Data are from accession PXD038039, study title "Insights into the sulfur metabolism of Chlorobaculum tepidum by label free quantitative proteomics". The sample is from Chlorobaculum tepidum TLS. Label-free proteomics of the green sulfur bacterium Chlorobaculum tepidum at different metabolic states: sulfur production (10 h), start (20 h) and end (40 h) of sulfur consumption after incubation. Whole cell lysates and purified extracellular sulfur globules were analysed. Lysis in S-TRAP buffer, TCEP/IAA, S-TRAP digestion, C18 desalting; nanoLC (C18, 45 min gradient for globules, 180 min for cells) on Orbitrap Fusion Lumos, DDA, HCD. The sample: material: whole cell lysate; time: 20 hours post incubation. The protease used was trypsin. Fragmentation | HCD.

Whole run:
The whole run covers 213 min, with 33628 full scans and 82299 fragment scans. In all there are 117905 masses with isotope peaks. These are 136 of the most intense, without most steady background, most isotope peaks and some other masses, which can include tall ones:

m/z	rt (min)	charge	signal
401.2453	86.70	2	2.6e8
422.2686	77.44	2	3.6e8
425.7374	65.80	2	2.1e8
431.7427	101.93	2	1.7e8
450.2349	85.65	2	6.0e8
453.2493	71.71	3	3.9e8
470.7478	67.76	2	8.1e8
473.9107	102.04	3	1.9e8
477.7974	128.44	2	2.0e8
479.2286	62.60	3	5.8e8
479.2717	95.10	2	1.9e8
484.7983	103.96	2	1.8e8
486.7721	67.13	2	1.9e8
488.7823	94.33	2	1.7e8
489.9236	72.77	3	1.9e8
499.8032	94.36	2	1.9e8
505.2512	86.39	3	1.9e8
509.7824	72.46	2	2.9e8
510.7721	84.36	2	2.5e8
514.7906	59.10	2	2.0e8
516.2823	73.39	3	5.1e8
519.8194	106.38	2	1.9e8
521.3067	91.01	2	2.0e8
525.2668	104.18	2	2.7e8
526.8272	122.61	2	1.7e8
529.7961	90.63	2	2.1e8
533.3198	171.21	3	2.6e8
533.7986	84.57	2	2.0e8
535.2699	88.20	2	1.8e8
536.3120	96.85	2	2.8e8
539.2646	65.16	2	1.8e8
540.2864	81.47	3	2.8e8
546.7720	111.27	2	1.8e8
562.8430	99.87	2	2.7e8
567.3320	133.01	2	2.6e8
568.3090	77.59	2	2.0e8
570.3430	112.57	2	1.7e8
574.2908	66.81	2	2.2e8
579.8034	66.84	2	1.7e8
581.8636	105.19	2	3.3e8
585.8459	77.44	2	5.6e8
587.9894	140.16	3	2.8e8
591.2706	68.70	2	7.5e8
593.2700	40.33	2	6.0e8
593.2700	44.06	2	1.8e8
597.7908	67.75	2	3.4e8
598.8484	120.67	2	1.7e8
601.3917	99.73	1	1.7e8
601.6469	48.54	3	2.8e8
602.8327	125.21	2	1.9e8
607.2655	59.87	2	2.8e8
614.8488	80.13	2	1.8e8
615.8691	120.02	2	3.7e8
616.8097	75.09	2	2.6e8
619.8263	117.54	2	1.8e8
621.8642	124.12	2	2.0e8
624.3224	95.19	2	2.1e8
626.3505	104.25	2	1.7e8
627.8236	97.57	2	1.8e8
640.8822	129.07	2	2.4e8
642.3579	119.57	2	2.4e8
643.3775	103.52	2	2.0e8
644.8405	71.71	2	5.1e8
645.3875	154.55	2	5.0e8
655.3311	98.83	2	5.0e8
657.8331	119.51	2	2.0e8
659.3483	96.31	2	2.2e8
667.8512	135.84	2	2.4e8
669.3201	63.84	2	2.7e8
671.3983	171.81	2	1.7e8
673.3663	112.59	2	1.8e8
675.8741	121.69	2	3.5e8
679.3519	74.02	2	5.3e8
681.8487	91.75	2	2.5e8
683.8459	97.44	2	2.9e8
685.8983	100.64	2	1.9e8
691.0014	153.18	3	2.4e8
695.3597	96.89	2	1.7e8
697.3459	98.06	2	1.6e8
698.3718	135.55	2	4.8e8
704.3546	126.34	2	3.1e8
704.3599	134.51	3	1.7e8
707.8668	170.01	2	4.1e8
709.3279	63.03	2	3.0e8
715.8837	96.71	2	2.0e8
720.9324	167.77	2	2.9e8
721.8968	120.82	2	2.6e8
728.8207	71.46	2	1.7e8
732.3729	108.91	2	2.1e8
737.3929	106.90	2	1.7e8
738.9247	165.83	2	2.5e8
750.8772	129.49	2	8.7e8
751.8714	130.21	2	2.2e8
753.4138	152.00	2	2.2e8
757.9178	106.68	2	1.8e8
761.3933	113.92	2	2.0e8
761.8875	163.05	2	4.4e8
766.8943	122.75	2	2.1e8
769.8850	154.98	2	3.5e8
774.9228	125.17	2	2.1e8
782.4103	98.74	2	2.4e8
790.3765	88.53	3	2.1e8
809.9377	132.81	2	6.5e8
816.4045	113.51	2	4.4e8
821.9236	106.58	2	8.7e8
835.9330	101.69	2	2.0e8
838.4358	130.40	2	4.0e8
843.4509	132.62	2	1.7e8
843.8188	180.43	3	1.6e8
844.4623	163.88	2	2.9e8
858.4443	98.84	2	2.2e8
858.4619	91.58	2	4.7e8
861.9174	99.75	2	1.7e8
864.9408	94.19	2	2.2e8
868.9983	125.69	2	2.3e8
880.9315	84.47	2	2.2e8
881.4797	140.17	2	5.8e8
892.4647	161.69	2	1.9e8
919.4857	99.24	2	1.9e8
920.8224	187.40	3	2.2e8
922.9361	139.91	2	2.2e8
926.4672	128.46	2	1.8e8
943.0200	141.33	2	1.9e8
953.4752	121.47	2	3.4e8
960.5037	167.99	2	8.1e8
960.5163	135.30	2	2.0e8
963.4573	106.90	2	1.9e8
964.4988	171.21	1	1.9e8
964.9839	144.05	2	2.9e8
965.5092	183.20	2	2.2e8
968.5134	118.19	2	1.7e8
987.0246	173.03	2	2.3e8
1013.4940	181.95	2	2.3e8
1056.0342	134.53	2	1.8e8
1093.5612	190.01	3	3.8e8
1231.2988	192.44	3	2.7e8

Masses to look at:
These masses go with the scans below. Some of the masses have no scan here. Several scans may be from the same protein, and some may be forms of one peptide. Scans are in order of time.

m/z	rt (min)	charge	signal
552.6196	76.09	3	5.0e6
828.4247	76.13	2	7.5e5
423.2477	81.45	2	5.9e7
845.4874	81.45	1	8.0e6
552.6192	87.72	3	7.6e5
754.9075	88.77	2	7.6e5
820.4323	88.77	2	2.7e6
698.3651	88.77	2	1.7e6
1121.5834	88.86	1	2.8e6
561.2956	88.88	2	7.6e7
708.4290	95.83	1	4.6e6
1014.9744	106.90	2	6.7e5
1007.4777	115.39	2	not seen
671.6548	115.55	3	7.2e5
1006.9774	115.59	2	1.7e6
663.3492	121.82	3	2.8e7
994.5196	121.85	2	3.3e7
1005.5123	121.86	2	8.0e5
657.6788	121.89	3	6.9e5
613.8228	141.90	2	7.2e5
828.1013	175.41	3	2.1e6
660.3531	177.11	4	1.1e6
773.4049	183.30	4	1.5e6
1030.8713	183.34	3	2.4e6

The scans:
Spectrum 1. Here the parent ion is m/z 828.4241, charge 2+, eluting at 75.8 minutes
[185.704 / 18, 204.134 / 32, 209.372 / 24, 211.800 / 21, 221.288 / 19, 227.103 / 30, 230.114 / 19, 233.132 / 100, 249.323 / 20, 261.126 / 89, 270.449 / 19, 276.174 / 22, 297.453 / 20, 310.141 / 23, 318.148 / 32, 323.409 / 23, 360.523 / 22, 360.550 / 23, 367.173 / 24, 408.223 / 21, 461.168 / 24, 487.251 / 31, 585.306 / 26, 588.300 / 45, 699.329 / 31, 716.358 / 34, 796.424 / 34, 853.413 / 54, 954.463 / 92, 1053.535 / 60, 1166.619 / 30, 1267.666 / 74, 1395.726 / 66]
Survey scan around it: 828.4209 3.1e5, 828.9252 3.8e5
Putative peptide: M(+15.99)LGATLVTHQTGPEGK, high, 99%
Fragment matches:
- 204.134: y2+
- 227.103: internal PE
- 230.114: internal QT
- 233.132: a2+
- 261.126: b2+
- 318.148: b3+
- 367.173: internal THQ
- 487.251: y5+
- 585.306: b11++
- 588.300: y6+
- 699.329: y7-NH3+
- 716.358: y7+
- 796.424: p-CH4SO++
- 853.413: y8+
- 954.463: y9+
- 1053.535: y10+
- 1166.619: y11+
- 1267.666: y12+
- 1395.726: y14+

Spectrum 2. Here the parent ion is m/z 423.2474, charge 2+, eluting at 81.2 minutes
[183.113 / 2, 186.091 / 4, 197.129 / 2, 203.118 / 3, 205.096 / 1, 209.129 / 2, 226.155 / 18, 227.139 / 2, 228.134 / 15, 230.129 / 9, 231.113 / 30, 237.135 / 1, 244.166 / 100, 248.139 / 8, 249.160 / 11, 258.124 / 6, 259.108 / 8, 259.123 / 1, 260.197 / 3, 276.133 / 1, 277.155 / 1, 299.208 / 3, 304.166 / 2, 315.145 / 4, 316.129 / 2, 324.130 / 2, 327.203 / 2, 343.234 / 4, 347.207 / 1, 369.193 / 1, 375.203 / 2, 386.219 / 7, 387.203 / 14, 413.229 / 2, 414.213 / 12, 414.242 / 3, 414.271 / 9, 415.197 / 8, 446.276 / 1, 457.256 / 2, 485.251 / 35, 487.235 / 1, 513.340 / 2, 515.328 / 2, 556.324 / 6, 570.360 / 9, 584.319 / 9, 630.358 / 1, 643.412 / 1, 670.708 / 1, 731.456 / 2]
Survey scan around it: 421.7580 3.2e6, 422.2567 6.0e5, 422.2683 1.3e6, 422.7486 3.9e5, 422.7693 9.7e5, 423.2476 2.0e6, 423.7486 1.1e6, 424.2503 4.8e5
Putative peptide: QFGVAVPK, high, 99%
Fragment matches:
- 197.129: internal VP
- 205.096: internal FG
- 226.155: y2-H2O+
- 227.139: y2-NH3+
- 228.134: internal GVA
- 244.166: y2+
- 248.139: a2+
- 258.124: b2-H2O+
- 259.108: b2-NH3+
- 276.133: b2+
- 304.166: internal FGV
- 315.145: b3-H2O+
- 316.129: b3-NH3+
- 327.203: internal GVAV
- 343.234: y3+
- 375.203: internal FGVA
- 414.213: b4-H2O+
- 414.242: p-H2O++
- 414.271: y4+
- 415.197: b4-NH3+
- 485.251: b5-H2O+
- 513.340: y5+
- 570.360: y6+
- 584.319: b6-H2O+

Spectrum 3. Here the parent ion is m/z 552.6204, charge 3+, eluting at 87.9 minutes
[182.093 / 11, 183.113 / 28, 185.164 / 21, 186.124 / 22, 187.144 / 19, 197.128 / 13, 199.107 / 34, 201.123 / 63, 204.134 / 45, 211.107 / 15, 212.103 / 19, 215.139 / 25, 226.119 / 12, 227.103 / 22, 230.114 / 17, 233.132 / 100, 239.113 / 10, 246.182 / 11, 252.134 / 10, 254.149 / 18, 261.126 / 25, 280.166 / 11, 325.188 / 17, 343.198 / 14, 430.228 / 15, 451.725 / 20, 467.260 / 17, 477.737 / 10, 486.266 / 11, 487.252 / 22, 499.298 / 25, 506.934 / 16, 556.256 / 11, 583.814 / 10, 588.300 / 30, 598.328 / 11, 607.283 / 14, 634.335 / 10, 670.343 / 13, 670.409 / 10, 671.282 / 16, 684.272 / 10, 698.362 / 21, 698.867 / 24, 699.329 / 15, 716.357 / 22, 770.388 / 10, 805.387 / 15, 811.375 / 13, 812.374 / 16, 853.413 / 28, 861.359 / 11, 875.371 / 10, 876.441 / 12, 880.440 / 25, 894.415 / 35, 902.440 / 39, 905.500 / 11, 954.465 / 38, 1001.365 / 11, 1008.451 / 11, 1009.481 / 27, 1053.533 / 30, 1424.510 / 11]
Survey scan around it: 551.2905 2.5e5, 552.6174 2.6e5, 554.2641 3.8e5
The same neutral mass as scan 1, at another charge, but 12 min later. The peaks in common include scan 1's b2+, y2+, y5+, y6+, y7+, y8+, y9+ and y10+.
Putative peptide: M(+15.99)LGATLVTHQTGPEGK, high, 99%
Fragment matches:
- 186.124: y2-H2O+
- 197.128: b2-CH4SO+
- 204.134: y2+
- 212.103: internal GAT-H2O
- 230.114: internal GAT
- 233.132: a2+
- 254.149: b3-CH4SO+
- 261.126: b2+
- 325.188: b4-CH4SO+
- 343.198: internal LGAT
- 430.228: y4+
- 477.737: y9++
- 487.252: y5+
- 583.814: y11++
- 588.300: y6+
- 634.335: y12++
- 698.362: y14++
- 698.867: y14++ M+1
- 699.329: y7-NH3+
- 716.357: y7+
- 853.413: y8+
- 954.465: y9+
- 1053.533: y10+

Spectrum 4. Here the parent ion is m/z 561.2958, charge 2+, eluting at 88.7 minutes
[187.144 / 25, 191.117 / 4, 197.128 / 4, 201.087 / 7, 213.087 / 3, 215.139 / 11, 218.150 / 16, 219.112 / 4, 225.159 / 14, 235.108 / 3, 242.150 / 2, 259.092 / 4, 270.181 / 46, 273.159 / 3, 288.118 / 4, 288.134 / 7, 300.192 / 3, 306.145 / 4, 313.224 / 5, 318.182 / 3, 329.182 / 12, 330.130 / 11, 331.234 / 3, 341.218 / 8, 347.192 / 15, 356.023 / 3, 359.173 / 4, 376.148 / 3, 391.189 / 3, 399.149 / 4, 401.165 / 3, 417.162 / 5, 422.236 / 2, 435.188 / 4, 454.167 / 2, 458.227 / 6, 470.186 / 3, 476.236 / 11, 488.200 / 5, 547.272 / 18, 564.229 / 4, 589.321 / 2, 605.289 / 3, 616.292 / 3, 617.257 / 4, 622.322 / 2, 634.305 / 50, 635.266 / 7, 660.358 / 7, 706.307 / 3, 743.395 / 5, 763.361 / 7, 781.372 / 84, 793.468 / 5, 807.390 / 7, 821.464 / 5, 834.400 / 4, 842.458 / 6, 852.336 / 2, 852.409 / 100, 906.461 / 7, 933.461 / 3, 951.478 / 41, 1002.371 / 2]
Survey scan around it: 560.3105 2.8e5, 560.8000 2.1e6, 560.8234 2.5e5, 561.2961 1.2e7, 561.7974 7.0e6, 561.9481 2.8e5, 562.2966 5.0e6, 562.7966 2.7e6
Putative peptide: GIVAFSAEEAK, high, 99%
Fragment matches:
- 191.117: internal AF-CO
- 201.087: internal AE
- 218.150: y2+
- 219.112: internal AF
- 235.108: internal FS
- 259.092: internal EE
- 270.181: b3+
- 288.118: internal SAE
- 288.134: internal AFS-H2O
- 306.145: internal AFS
- 313.224: a4+
- 318.182: internal VAF
- 329.182: y3-H2O+
- 330.130: internal AEE
- 341.218: b4+
- 347.192: y3+
- 391.189: y7++
- 401.165: internal AEEA
- 417.162: internal SAEE
- 435.188: internal FSAE
- 458.227: y4-H2O+
- 476.236: y4+
- 547.272: y5+
- 616.292: y6-H2O+
- 634.305: y6+
- 763.361: y7-H2O+
- 781.372: y7+
- 834.400: y8-H2O+
- 852.409: y8+
- 933.461: y9-H2O+
- 951.478: y9+

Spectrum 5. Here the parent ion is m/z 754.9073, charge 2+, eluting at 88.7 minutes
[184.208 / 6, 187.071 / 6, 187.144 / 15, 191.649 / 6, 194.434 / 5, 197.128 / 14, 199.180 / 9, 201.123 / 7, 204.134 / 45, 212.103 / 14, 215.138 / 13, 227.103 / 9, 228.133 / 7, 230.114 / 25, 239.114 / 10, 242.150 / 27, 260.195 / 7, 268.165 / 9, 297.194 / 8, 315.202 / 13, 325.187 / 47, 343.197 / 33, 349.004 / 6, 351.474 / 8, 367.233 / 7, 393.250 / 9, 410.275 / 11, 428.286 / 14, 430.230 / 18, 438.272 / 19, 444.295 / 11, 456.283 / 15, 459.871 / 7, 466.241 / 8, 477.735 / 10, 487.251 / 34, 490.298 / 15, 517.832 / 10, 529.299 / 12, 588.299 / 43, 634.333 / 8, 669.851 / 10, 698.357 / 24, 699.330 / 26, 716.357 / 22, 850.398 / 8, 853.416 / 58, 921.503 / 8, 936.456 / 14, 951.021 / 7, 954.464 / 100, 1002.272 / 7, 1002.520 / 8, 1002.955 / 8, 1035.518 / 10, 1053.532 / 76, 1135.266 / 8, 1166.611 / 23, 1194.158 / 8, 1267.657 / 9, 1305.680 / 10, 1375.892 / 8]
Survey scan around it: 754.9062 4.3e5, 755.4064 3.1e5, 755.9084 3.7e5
Against scan 1, this peptide measures about 147.03 Da lighter. Recurring here: that scan's y5+, y6+, y7+, y8+, y9+, y10+, y11+ and y12+.
Putative peptide: LGATLVTHQTGPEGK, high, 99%
Fragment matches:
- 187.071: internal EG
- 187.144: internal TL-CO
- 197.128: internal TL-H2O
- 201.123: internal VT
- 204.134: y2+
- 212.103: internal QT-H2O
- 215.138: internal TL
- 227.103: internal PE
- 230.114: internal QT
- 239.114: internal TH
- 242.150: b3+
- 315.202: a4+
- 325.187: b4-H2O+
- 343.197: b4+
- 428.286: a5+
- 430.230: y4+
- 438.272: b5-H2O+
- 456.283: b5+
- 466.241: internal VTHQ
- 477.735: y9++
- 487.251: y5+
- 588.299: y6+
- 634.333: y12++
- 669.851: y13++
- 699.330: y7-NH3+
- 716.357: y7+
- 853.416: y8+
- 936.456: y9-H2O+
- 954.464: y9+
- 1035.518: y10-H2O+
- 1053.532: y10+
- 1166.611: y11+
- 1267.657: y12+
- 1305.680: b13+

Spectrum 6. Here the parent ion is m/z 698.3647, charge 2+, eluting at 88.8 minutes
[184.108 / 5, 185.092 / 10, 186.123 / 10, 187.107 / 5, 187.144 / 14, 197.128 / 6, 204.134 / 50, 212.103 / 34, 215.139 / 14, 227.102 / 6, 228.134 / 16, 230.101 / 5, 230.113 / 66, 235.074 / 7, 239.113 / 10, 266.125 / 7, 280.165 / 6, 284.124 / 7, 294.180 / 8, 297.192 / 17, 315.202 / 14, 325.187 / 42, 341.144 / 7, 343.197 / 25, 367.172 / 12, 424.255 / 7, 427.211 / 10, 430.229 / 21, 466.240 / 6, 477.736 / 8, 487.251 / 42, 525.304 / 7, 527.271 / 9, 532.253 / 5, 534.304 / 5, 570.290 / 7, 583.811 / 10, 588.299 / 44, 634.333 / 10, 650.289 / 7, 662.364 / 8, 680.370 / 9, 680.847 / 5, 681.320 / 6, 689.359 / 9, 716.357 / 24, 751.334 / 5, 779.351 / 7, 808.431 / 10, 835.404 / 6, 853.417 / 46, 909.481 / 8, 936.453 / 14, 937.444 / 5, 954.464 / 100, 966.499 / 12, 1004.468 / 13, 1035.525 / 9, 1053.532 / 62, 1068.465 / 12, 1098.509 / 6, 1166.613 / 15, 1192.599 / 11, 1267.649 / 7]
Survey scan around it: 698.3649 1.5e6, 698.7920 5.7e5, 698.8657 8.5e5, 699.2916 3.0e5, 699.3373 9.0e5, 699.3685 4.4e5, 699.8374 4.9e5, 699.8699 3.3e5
Against scan 5, this peptide measures about 113.09 Da lighter. The two peak together, so the shorter may have broken off the longer in the ion source. The peaks in common include that scan's y6+, y7+, y8+, y9+, y9++, y10+, y11+ and y12++. Shifted by that mass: scan 5's b4+ to 230.113 (b3+ here), b5+ to 343.197 (b4+ here), b13+ to 1192.599 (b12+ here).
Putative peptide: GATLVTHQTGPEGK, high, 99%
Fragment matches:
- 186.123: y2-H2O+
- 187.107: y2-NH3+
- 187.144: internal TL-CO
- 197.128: internal TL-H2O
- 204.134: y2+
- 212.103: b3-H2O+
- 215.139: internal TL
- 227.102: internal PE
- 230.113: b3+
- 239.113: internal TH
- 266.125: internal HQ
- 284.124: internal GPE
- 315.202: a4+
- 325.187: b4-H2O+
- 341.144: internal GPEG
- 343.197: b4+
- 367.172: internal THQ
- 424.255: b5-H2O+
- 427.211: y8++
- 430.229: y4+
- 466.240: internal VTHQ
- 477.736: y9++
- 487.251: y5+
- 525.304: b6-H2O+
- 527.271: y10++
- 570.290: y6-H2O+
- 583.811: y11++
- 588.299: y6+
- 634.333: y12++
- 662.364: b7-H2O+
- 680.370: b7+
- 689.359: p-H2O++
- 716.357: y7+
- 808.431: b8+
- 835.404: y8-H2O+
- 853.417: y8+
- 909.481: b9+
- 936.453: y9-H2O+
- 937.444: y9-NH3+
- 954.464: y9+
- 966.499: b10+
- 1035.525: y10-H2O+
- 1053.532: y10+
- 1166.613: y11+
- 1192.599: b12+

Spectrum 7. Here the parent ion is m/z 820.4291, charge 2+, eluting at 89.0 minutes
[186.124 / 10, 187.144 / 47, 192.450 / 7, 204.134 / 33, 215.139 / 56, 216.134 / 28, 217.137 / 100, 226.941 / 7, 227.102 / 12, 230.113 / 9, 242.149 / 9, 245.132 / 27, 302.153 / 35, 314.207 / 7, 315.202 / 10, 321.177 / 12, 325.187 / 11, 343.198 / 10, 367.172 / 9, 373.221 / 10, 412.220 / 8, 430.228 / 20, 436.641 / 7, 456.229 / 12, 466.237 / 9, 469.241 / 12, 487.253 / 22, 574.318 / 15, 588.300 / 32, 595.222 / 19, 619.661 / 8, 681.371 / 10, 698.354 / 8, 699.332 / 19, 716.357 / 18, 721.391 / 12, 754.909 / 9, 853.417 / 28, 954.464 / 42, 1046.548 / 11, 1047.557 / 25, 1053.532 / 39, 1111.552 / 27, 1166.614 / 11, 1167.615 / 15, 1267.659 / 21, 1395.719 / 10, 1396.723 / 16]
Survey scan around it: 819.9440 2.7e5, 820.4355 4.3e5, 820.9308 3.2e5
Against scan 1, the neutral mass is about 15.99 Da lighter. The peaks in common include scan 1's y6+, y7+, y8+, y9+, y10+, y11+, y12+ and y14+. Moved by the same mass: scan 1's b2+ to 245.132, b3+ to 302.153.
Putative peptide: MLGATLVTHQTGPEGK, high, 99%
Fragment matches:
- 186.124: y2-H2O+
- 187.144: internal TL-CO
- 204.134: y2+
- 215.139: internal TL
- 217.137: a2+
- 227.102: internal PE
- 230.113: internal QT
- 242.149: internal LGA
- 245.132: b2+
- 302.153: b3+
- 314.207: internal TLV
- 343.198: internal LGAT
- 367.172: internal THQ
- 412.220: y4-H2O+
- 430.228: y4+
- 456.229: b5-H2O+
- 466.237: internal VTHQ
- 469.241: y5-H2O+
- 487.253: y5+
- 588.300: y6+
- 699.332: y7-NH3+
- 716.357: y7+
- 754.909: y15++
- 853.417: y8+
- 954.464: y9+
- 1053.532: y10+
- 1166.614: y11+
- 1167.615: y11+ M+1
- 1267.659: y12+
- 1395.719: y14+
- 1396.723: y14+ M+1

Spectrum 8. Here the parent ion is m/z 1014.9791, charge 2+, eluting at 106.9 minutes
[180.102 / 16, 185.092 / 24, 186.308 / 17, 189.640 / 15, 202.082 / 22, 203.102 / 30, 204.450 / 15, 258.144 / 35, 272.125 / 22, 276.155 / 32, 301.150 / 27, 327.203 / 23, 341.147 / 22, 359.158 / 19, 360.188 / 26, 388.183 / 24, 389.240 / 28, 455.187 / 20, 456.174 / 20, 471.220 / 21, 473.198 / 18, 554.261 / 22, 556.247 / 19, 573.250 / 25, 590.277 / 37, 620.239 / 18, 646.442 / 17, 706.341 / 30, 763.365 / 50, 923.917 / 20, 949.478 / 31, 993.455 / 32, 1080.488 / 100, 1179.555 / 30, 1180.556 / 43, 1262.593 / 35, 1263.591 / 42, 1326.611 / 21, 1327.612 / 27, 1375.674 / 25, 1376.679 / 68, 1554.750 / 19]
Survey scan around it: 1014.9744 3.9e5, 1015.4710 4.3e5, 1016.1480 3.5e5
Putative peptide: TTSSNVLM(+15.99)VSTEGGMEIEK, high, 99%
Fragment matches:
- 185.092: b2-H2O+
- 202.082: internal SN
- 203.102: b2+
- 258.144: y2-H2O+
- 272.125: b3-H2O+
- 276.155: y2+
- 301.150: internal SNV
- 327.203: internal NVL
- 359.158: b4-H2O+
- 388.183: internal SSNV
- 389.240: y3+
- 473.198: b5-H2O+
- 573.250: b6-NH3+
- 590.277: b6+
- 706.341: y6+
- 763.365: y7+
- 993.455: y9+
- 1080.488: y10+
- 1179.555: y11+
- 1180.556: y11+ M+1
- 1262.593: y12-CH4SO+
- 1263.591: y12-CH4SO+ M+1
- 1375.674: y13-CH4SO+

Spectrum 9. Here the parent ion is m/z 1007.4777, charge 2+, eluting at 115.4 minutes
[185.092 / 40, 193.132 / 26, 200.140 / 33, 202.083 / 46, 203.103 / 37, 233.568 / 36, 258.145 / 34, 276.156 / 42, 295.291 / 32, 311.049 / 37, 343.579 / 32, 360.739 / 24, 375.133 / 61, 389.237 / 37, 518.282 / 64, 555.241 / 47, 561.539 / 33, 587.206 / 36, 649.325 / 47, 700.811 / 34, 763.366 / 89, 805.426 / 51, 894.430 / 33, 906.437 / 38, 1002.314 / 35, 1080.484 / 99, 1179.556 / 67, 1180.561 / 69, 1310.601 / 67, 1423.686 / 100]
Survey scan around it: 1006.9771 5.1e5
Putative peptide: TTSSNVLMVSTEGGMEIEK at M+1, fairly high, 90%; else TTSSN(+0.98)VLMVSTEGGMEIEK, very low, 5%
A deamidated peptide is hard to tell from a heavier isotope of the unmodified one.
Fragment matches under the best match:
- 185.092: b2-H2O+
- 202.083: internal SN
- 203.103: b2+
- 258.145: y2-H2O+
- 276.156: y2+
- 375.133: internal EGGM
- 389.237: y3+
- 518.282: y4+
- 649.325: y5+
- 763.366: y7+
- 1080.484: y10+
- 1179.556: y11+
- 1180.561: y11+ M+1
- 1310.601: y12+
- 1423.686: y13+

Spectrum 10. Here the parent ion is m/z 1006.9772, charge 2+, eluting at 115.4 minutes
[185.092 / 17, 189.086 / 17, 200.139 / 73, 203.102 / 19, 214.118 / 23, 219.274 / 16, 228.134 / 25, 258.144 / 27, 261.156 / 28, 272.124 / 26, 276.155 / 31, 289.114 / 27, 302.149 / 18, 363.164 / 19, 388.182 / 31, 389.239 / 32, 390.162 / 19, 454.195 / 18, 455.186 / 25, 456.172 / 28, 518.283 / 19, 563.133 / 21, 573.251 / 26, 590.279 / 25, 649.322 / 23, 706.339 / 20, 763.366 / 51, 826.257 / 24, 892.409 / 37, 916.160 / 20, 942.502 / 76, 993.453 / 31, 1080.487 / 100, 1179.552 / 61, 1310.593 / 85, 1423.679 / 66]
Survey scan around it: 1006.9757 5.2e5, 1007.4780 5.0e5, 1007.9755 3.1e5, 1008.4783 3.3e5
Compared with scan 8, this peptide measures about 16.00 Da lighter. Shared peaks include scan 8's b6+, y2+, y3+, y6+, y7+, y9+, y10+ and y11+.
Putative peptide: TTSSNVLMVSTEGGMEIEK, high, 99%
Fragment matches:
- 185.092: b2-H2O+
- 189.086: internal TS
- 203.102: b2+
- 214.118: internal NV
- 258.144: y2-H2O+
- 272.124: b3-H2O+
- 276.155: y2+
- 289.114: internal SSN
- 388.182: internal SSNV
- 389.239: y3+
- 390.162: internal TSSN
- 518.283: y4+
- 573.251: b6-NH3+
- 590.279: b6+
- 649.322: y5+
- 706.339: y6+
- 763.366: y7+
- 892.409: y8+
- 993.453: y9+
- 1080.487: y10+
- 1179.552: y11+
- 1310.593: y12+
- 1423.679: y13+

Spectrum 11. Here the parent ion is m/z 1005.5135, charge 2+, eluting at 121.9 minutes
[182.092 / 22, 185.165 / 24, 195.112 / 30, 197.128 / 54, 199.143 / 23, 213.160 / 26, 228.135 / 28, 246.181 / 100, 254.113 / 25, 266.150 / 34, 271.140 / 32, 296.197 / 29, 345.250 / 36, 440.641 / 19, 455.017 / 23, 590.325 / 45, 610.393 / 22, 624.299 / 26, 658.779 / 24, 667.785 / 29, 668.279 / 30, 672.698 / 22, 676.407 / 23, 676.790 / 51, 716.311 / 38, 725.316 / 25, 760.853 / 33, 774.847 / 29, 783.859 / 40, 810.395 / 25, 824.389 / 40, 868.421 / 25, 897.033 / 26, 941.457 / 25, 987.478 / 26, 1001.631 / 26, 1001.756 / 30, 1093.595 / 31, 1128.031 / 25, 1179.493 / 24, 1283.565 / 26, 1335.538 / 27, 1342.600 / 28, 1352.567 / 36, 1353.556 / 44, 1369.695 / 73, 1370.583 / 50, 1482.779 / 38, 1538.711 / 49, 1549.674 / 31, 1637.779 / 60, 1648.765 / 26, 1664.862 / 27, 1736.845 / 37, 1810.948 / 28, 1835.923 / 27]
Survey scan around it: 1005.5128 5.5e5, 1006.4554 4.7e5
Putative peptide: QAAEQLFEEQSSPVVVVK, carrying a sodium ion in place of a proton (+21.982 Da) at an undetermined site, fairly high, 90%
Fragment matches:
- 182.092: b2-H2O+
- 246.181: y2+
- 254.113: b3-NH3+
- 271.140: b3+
- 296.197: internal PVV
- 345.250: y3+
- 624.299: b6-NH3+
- 1093.595: y10+
- 1179.493: b10-NH3+
- 1283.565: b11+
- 1352.567: b12-H2O+
- 1353.556: b12-NH3+
- 1369.695: y12+
- 1370.583: b12+
- 1482.779: y13+
- 1549.674: b14-NH3+
- 1648.765: b15-NH3+
- 1810.948: y16+

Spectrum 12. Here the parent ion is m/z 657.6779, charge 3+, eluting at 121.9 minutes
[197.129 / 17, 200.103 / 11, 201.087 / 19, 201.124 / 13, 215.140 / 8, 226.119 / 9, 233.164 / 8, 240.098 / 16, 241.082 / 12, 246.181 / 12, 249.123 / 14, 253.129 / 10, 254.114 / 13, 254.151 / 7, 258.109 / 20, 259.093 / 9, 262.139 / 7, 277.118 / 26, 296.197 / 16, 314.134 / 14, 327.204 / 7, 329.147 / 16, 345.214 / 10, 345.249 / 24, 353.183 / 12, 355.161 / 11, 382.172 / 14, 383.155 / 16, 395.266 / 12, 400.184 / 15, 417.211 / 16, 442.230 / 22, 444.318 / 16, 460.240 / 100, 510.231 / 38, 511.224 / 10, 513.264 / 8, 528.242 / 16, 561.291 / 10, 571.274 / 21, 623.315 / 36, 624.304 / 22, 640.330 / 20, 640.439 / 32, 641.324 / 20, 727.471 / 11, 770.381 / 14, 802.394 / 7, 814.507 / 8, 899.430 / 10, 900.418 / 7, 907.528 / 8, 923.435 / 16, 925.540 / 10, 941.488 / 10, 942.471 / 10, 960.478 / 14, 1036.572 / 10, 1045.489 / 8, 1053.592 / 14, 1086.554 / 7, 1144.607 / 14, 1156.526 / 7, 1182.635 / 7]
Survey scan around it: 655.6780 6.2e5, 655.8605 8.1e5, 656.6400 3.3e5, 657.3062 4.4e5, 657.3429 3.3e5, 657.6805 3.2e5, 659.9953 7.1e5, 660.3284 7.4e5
Putative peptide: (-17.03)-QAAEQLFEEQSSPVVVVK, fairly high, 90%
Fragment matches:
- 226.119: a3+
- 246.181: y2+
- 254.114: b3+
- 296.197: internal PVV
- 329.147: internal AEQ
- 345.249: y3+
- 355.161: a4+
- 383.155: b4+
- 395.266: internal PVVV
- 400.184: internal AAEQ
- 442.230: internal AEQL
- 444.318: y4+
- 511.224: b5+
- 624.304: b6+
- 640.439: y6+
- 727.471: y7+
- 814.507: y8+
- 900.418: b8+
- 925.540: y9-NH3+
- 1053.592: y10-H2O+
- 1182.635: y11-H2O+

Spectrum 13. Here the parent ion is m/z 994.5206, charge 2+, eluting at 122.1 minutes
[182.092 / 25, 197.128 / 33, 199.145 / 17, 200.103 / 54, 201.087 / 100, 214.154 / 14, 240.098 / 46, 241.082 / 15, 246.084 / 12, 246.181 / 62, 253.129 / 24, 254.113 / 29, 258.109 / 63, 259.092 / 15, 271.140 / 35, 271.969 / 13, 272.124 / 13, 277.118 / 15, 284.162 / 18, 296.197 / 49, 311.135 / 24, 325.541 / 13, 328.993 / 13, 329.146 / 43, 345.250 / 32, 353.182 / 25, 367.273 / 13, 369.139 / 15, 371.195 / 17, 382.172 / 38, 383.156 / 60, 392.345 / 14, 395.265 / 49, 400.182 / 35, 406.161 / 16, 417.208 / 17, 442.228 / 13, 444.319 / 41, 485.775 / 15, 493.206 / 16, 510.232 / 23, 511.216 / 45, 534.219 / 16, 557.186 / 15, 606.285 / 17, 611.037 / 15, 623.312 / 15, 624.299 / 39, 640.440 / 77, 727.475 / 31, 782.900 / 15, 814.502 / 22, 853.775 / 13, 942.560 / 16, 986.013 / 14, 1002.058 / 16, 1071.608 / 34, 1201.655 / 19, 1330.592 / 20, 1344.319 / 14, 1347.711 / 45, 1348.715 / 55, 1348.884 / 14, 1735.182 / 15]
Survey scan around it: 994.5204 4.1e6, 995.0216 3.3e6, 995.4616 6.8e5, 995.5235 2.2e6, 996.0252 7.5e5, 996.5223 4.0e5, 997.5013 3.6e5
Compared with scan 12, the neutral mass is about 17.01 Da heavier. Shared peaks include that scan's y2+, y3+, y4+, y6+, y7+ and y8+.
Putative peptide: QAAEQLFEEQSSPVVVVK, high, 99%
Fragment matches:
- 182.092: b2-H2O+
- 197.128: internal PV
- 199.145: internal VV
- 200.103: b2+
- 201.087: internal AE
- 240.098: internal EQ-H2O
- 241.082: internal EE-H2O
- 246.181: y2+
- 253.129: b3-H2O+
- 254.113: b3-NH3+
- 258.109: internal EQ
- 259.092: internal EE
- 271.140: b3+
- 272.124: internal AAE
- 277.118: internal FE
- 284.162: internal SPV
- 296.197: internal PVV
- 311.135: internal AEQ-H2O
- 329.146: internal AEQ
- 345.250: y3+
- 353.182: internal EQL-H2O
- 371.195: internal EQL
- 382.172: b4-H2O+
- 383.156: b4-NH3+
- 395.265: internal PVVV
- 400.182: b4+
- 406.161: internal FEE
- 442.228: internal AEQL
- 444.319: y4+
- 510.232: b5-H2O+
- 511.216: b5-NH3+
- 534.219: internal FEEQ
- 623.312: b6-H2O+
- 624.299: b6-NH3+
- 640.440: y6+
- 727.475: y7+
- 814.502: y8+
- 942.560: y9+
- 986.013: p-NH3++
- 1071.608: y10+
- 1330.592: b12-H2O+
- 1347.711: y12+
- 1348.715: y12+ M+1

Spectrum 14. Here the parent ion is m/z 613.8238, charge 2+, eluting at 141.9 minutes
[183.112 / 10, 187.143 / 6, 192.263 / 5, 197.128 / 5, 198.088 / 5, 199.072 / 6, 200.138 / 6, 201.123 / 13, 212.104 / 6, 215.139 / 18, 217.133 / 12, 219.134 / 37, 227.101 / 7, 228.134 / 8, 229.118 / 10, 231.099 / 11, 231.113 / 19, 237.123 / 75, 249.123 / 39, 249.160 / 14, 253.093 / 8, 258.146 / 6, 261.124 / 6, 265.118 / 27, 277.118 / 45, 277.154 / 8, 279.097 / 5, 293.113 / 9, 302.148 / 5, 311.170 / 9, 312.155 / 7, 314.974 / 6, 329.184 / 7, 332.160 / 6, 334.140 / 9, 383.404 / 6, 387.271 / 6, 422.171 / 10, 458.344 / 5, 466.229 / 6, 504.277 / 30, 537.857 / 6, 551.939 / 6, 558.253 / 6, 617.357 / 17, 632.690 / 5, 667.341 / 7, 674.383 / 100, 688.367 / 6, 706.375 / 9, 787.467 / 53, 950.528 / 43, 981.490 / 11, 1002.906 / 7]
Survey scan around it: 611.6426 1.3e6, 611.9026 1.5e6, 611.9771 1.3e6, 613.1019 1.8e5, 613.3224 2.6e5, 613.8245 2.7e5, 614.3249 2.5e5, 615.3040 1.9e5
Putative peptide: EFYLGITLDR, high, 99%
Fragment matches:
- 187.143: internal IT-CO
- 197.128: internal IT-H2O
- 201.123: internal LD-CO
- 215.139: internal IT
- 229.118: internal LD
- 249.123: a2+
- 249.160: internal YL-CO
- 277.118: b2+
- 277.154: internal YL
- 329.184: y6-NH3++
- 422.171: b3-H2O+
- 504.277: y4+
- 617.357: y5+
- 674.383: y6+
- 787.467: y7+
- 950.528: y8+

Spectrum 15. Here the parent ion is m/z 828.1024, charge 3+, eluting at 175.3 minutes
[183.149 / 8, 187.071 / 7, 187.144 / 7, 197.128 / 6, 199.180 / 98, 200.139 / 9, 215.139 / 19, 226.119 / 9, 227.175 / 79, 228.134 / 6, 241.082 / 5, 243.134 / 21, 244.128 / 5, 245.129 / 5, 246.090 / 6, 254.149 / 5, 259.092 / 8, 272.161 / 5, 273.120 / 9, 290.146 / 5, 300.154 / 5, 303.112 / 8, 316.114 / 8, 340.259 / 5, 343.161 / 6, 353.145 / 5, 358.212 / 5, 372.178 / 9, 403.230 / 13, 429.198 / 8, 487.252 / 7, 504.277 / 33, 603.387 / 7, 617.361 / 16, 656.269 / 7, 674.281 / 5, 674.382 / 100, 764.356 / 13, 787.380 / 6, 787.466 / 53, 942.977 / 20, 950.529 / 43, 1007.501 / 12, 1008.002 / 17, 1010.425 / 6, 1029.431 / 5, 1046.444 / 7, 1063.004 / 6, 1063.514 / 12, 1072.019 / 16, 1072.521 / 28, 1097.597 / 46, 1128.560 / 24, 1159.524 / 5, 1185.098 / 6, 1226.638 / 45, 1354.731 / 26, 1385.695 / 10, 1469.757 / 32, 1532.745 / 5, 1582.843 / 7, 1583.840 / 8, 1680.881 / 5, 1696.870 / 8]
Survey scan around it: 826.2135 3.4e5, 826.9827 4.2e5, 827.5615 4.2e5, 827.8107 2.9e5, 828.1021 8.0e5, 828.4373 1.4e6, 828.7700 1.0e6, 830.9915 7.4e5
Against scan 14, this peptide measures about 1255.65 Da heavier. Recurring here: scan 14's y4+, y5+, y6+, y7+ and y8+.
Putative peptide: LLIEEGMNIDKEFYLGITLDR, high, 99%
Fragment matches:
- 187.071: internal EG
- 187.144: internal IT-CO
- 197.128: internal IT-H2O
- 199.180: a2+
- 200.139: internal NI-CO
- 215.139: internal IT
- 227.175: b2+
- 228.134: internal NI
- 241.082: internal EE-H2O
- 243.134: internal IE
- 244.128: y4-NH3++
- 246.090: internal MN
- 254.149: internal GIT-H2O
- 259.092: internal EE
- 272.161: internal GIT
- 273.120: y2-NH3+
- 290.146: y2+
- 303.112: internal GMN
- 316.114: internal EEG
- 340.259: b3+
- 343.161: internal NID
- 372.178: internal IEE
- 403.230: y3+
- 429.198: internal IEEG
- 487.252: y4-NH3+
- 504.277: y4+
- 617.361: y5+
- 674.382: y6+
- 787.466: y7+
- 942.977: y16++
- 950.529: y8+
- 1007.501: y17++
- 1008.002: y17++ M+1
- 1063.004: y18-H2O++
- 1063.514: y18-NH3++
- 1072.019: y18++
- 1072.521: y18++ M+1
- 1097.597: y9+
- 1128.560: b10+
- 1185.098: y20++
- 1226.638: y10+
- 1354.731: y11+
- 1385.695: b12+
- 1469.757: y12+
- 1582.843: y13+
- 1583.840: y13+ M+1
- 1696.870: y14+

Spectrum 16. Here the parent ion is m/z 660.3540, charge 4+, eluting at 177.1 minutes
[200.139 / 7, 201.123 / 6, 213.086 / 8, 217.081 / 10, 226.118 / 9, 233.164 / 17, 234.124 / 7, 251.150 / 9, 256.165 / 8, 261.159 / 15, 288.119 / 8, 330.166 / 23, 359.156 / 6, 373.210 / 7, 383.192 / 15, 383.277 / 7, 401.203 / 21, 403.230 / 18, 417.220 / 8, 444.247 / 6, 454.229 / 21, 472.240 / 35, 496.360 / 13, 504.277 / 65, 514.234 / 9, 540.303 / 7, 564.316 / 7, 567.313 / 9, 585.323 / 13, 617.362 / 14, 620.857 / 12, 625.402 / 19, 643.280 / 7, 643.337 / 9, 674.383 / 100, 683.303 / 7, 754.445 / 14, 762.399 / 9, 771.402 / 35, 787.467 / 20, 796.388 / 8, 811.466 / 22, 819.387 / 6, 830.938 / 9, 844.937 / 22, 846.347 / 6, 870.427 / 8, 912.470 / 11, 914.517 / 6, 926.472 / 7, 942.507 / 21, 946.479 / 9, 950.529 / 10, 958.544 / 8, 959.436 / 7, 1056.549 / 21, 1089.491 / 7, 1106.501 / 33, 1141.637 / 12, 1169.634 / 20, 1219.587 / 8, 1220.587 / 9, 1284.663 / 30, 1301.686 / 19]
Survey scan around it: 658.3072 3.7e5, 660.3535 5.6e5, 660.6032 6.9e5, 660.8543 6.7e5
Relative to scan 15, this peptide measures about 156.10 Da heavier. Shared peaks include scan 15's y3+, y4+, y5+, y6+, y7+ and y8+. Shifted by that mass: that scan's b2+ to 383.277 (b3+ here), b3+ to 496.360 (b4+ here), b10+ to 1284.663 (b11+ here).
Putative peptide: RLLIEEGMNIDKEFYLGITLDR, high, 99%
Fragment matches:
- 330.166: internal TLD
- 383.277: b3+
- 403.230: y3+
- 496.360: b4+
- 504.277: y4+
- 585.323: b10++
- 617.362: y5+
- 625.402: b5+
- 674.383: y6+
- 754.445: b6+
- 762.399: b13-H2O++
- 771.402: b13++
- 787.467: y7+
- 811.466: b7+
- 844.937: b14++
- 914.517: a8+
- 926.472: b15++
- 942.507: b8+
- 950.529: y8+
- 1056.549: b9+
- 1141.637: a10+
- 1169.634: b10+
- 1284.663: b11+

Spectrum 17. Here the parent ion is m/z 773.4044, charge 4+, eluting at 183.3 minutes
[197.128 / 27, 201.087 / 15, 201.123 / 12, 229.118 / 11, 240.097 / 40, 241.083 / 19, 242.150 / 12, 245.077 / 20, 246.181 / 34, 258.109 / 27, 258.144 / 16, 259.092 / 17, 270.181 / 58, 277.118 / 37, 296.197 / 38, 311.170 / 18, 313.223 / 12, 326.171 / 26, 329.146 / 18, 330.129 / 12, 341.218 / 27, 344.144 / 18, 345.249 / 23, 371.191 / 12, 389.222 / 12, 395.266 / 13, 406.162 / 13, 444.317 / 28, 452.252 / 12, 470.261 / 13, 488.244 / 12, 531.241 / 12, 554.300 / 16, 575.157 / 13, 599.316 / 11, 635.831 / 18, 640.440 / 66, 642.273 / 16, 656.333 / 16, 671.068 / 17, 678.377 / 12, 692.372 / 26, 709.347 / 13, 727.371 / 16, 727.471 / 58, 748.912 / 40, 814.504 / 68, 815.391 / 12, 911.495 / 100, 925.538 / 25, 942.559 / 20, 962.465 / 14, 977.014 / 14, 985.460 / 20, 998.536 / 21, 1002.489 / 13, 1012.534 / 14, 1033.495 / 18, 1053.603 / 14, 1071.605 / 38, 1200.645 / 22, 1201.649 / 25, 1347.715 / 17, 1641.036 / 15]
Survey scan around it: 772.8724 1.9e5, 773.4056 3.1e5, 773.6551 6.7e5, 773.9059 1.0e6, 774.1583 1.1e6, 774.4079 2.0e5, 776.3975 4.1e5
Relative to scan 13, the neutral mass is about 1102.56 Da heavier. Shared peaks include scan 13's y3+, y4+, y6+, y7+, y8+, y9+, y10+ and y12+.
Putative peptide: GIVAFSAEEAKQAAEQLFEEQSSPVVVVK, fairly high, 90%
Fragment matches:
- 246.181: y2+
- 270.181: b3+
- 296.197: internal PVV
- 313.223: a4+
- 329.146: internal AEQ
- 330.129: internal AEE
- 341.218: b4+
- 345.249: y3+
- 371.191: internal EQL
- 395.266: internal PVVV
- 406.162: internal FEE
- 444.317: y4+
- 640.440: y6+
- 727.471: y7+
- 814.504: y8+
- 925.538: y9-NH3+
- 942.559: y9+
- 1071.605: y10+
- 1200.645: y11+
- 1201.649: y11+ M+1
- 1347.715: y12+

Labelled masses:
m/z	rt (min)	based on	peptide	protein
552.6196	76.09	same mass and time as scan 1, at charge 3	M(+15.99)LGATLVTHQTGPEGK	sucC
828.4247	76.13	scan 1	M(+15.99)LGATLVTHQTGPEGK	sucC
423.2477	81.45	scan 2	QFGVAVPK	sucC
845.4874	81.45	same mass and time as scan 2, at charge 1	QFGVAVPK	sucC
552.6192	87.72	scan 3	M(+15.99)LGATLVTHQTGPEGK	sucC
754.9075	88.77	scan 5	LGATLVTHQTGPEGK	sucC
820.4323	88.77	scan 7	MLGATLVTHQTGPEGK	sucC
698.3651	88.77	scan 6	GATLVTHQTGPEGK	sucC
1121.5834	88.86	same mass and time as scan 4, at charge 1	GIVAFSAEEAK	sucC
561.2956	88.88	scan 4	GIVAFSAEEAK	sucC
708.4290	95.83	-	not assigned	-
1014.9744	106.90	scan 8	TTSSNVLM(+15.99)VSTEGGMEIEK	sucC
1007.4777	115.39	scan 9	TTSSNVLMVSTEGGMEIEK at M+1	sucC
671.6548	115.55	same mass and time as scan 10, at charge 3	TTSSNVLMVSTEGGMEIEK	sucC
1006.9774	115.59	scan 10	TTSSNVLMVSTEGGMEIEK	sucC
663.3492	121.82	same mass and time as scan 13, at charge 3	QAAEQLFEEQSSPVVVVK	sucC
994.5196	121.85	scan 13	QAAEQLFEEQSSPVVVVK	sucC
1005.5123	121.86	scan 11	QAAEQLFEEQSSPVVVVK + a sodium ion in place of a proton (+21.982 Da) (site open)	sucC
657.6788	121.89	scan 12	(-17.03)-QAAEQLFEEQSSPVVVVK	sucC
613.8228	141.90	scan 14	EFYLGITLDR	sucC
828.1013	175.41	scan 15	LLIEEGMNIDKEFYLGITLDR	sucC
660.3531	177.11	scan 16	RLLIEEGMNIDKEFYLGITLDR	sucC
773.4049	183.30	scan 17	GIVAFSAEEAKQAAEQLFEEQSSPVVVVK	sucC
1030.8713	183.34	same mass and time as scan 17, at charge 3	GIVAFSAEEAKQAAEQLFEEQSSPVVVVK	sucC

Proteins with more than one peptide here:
- Scans 1, 2, 3, 4, 5, 6, 7, 8, 9, 10, 11, 12, 13, 14, 15, 16 and 17: 11 peptides of Succinate--CoA ligase [ADP-forming] subunit beta (sucC, Q8KFE7). These scans cover residues 14-50, 80-95 and 99-139 of its 392 residues.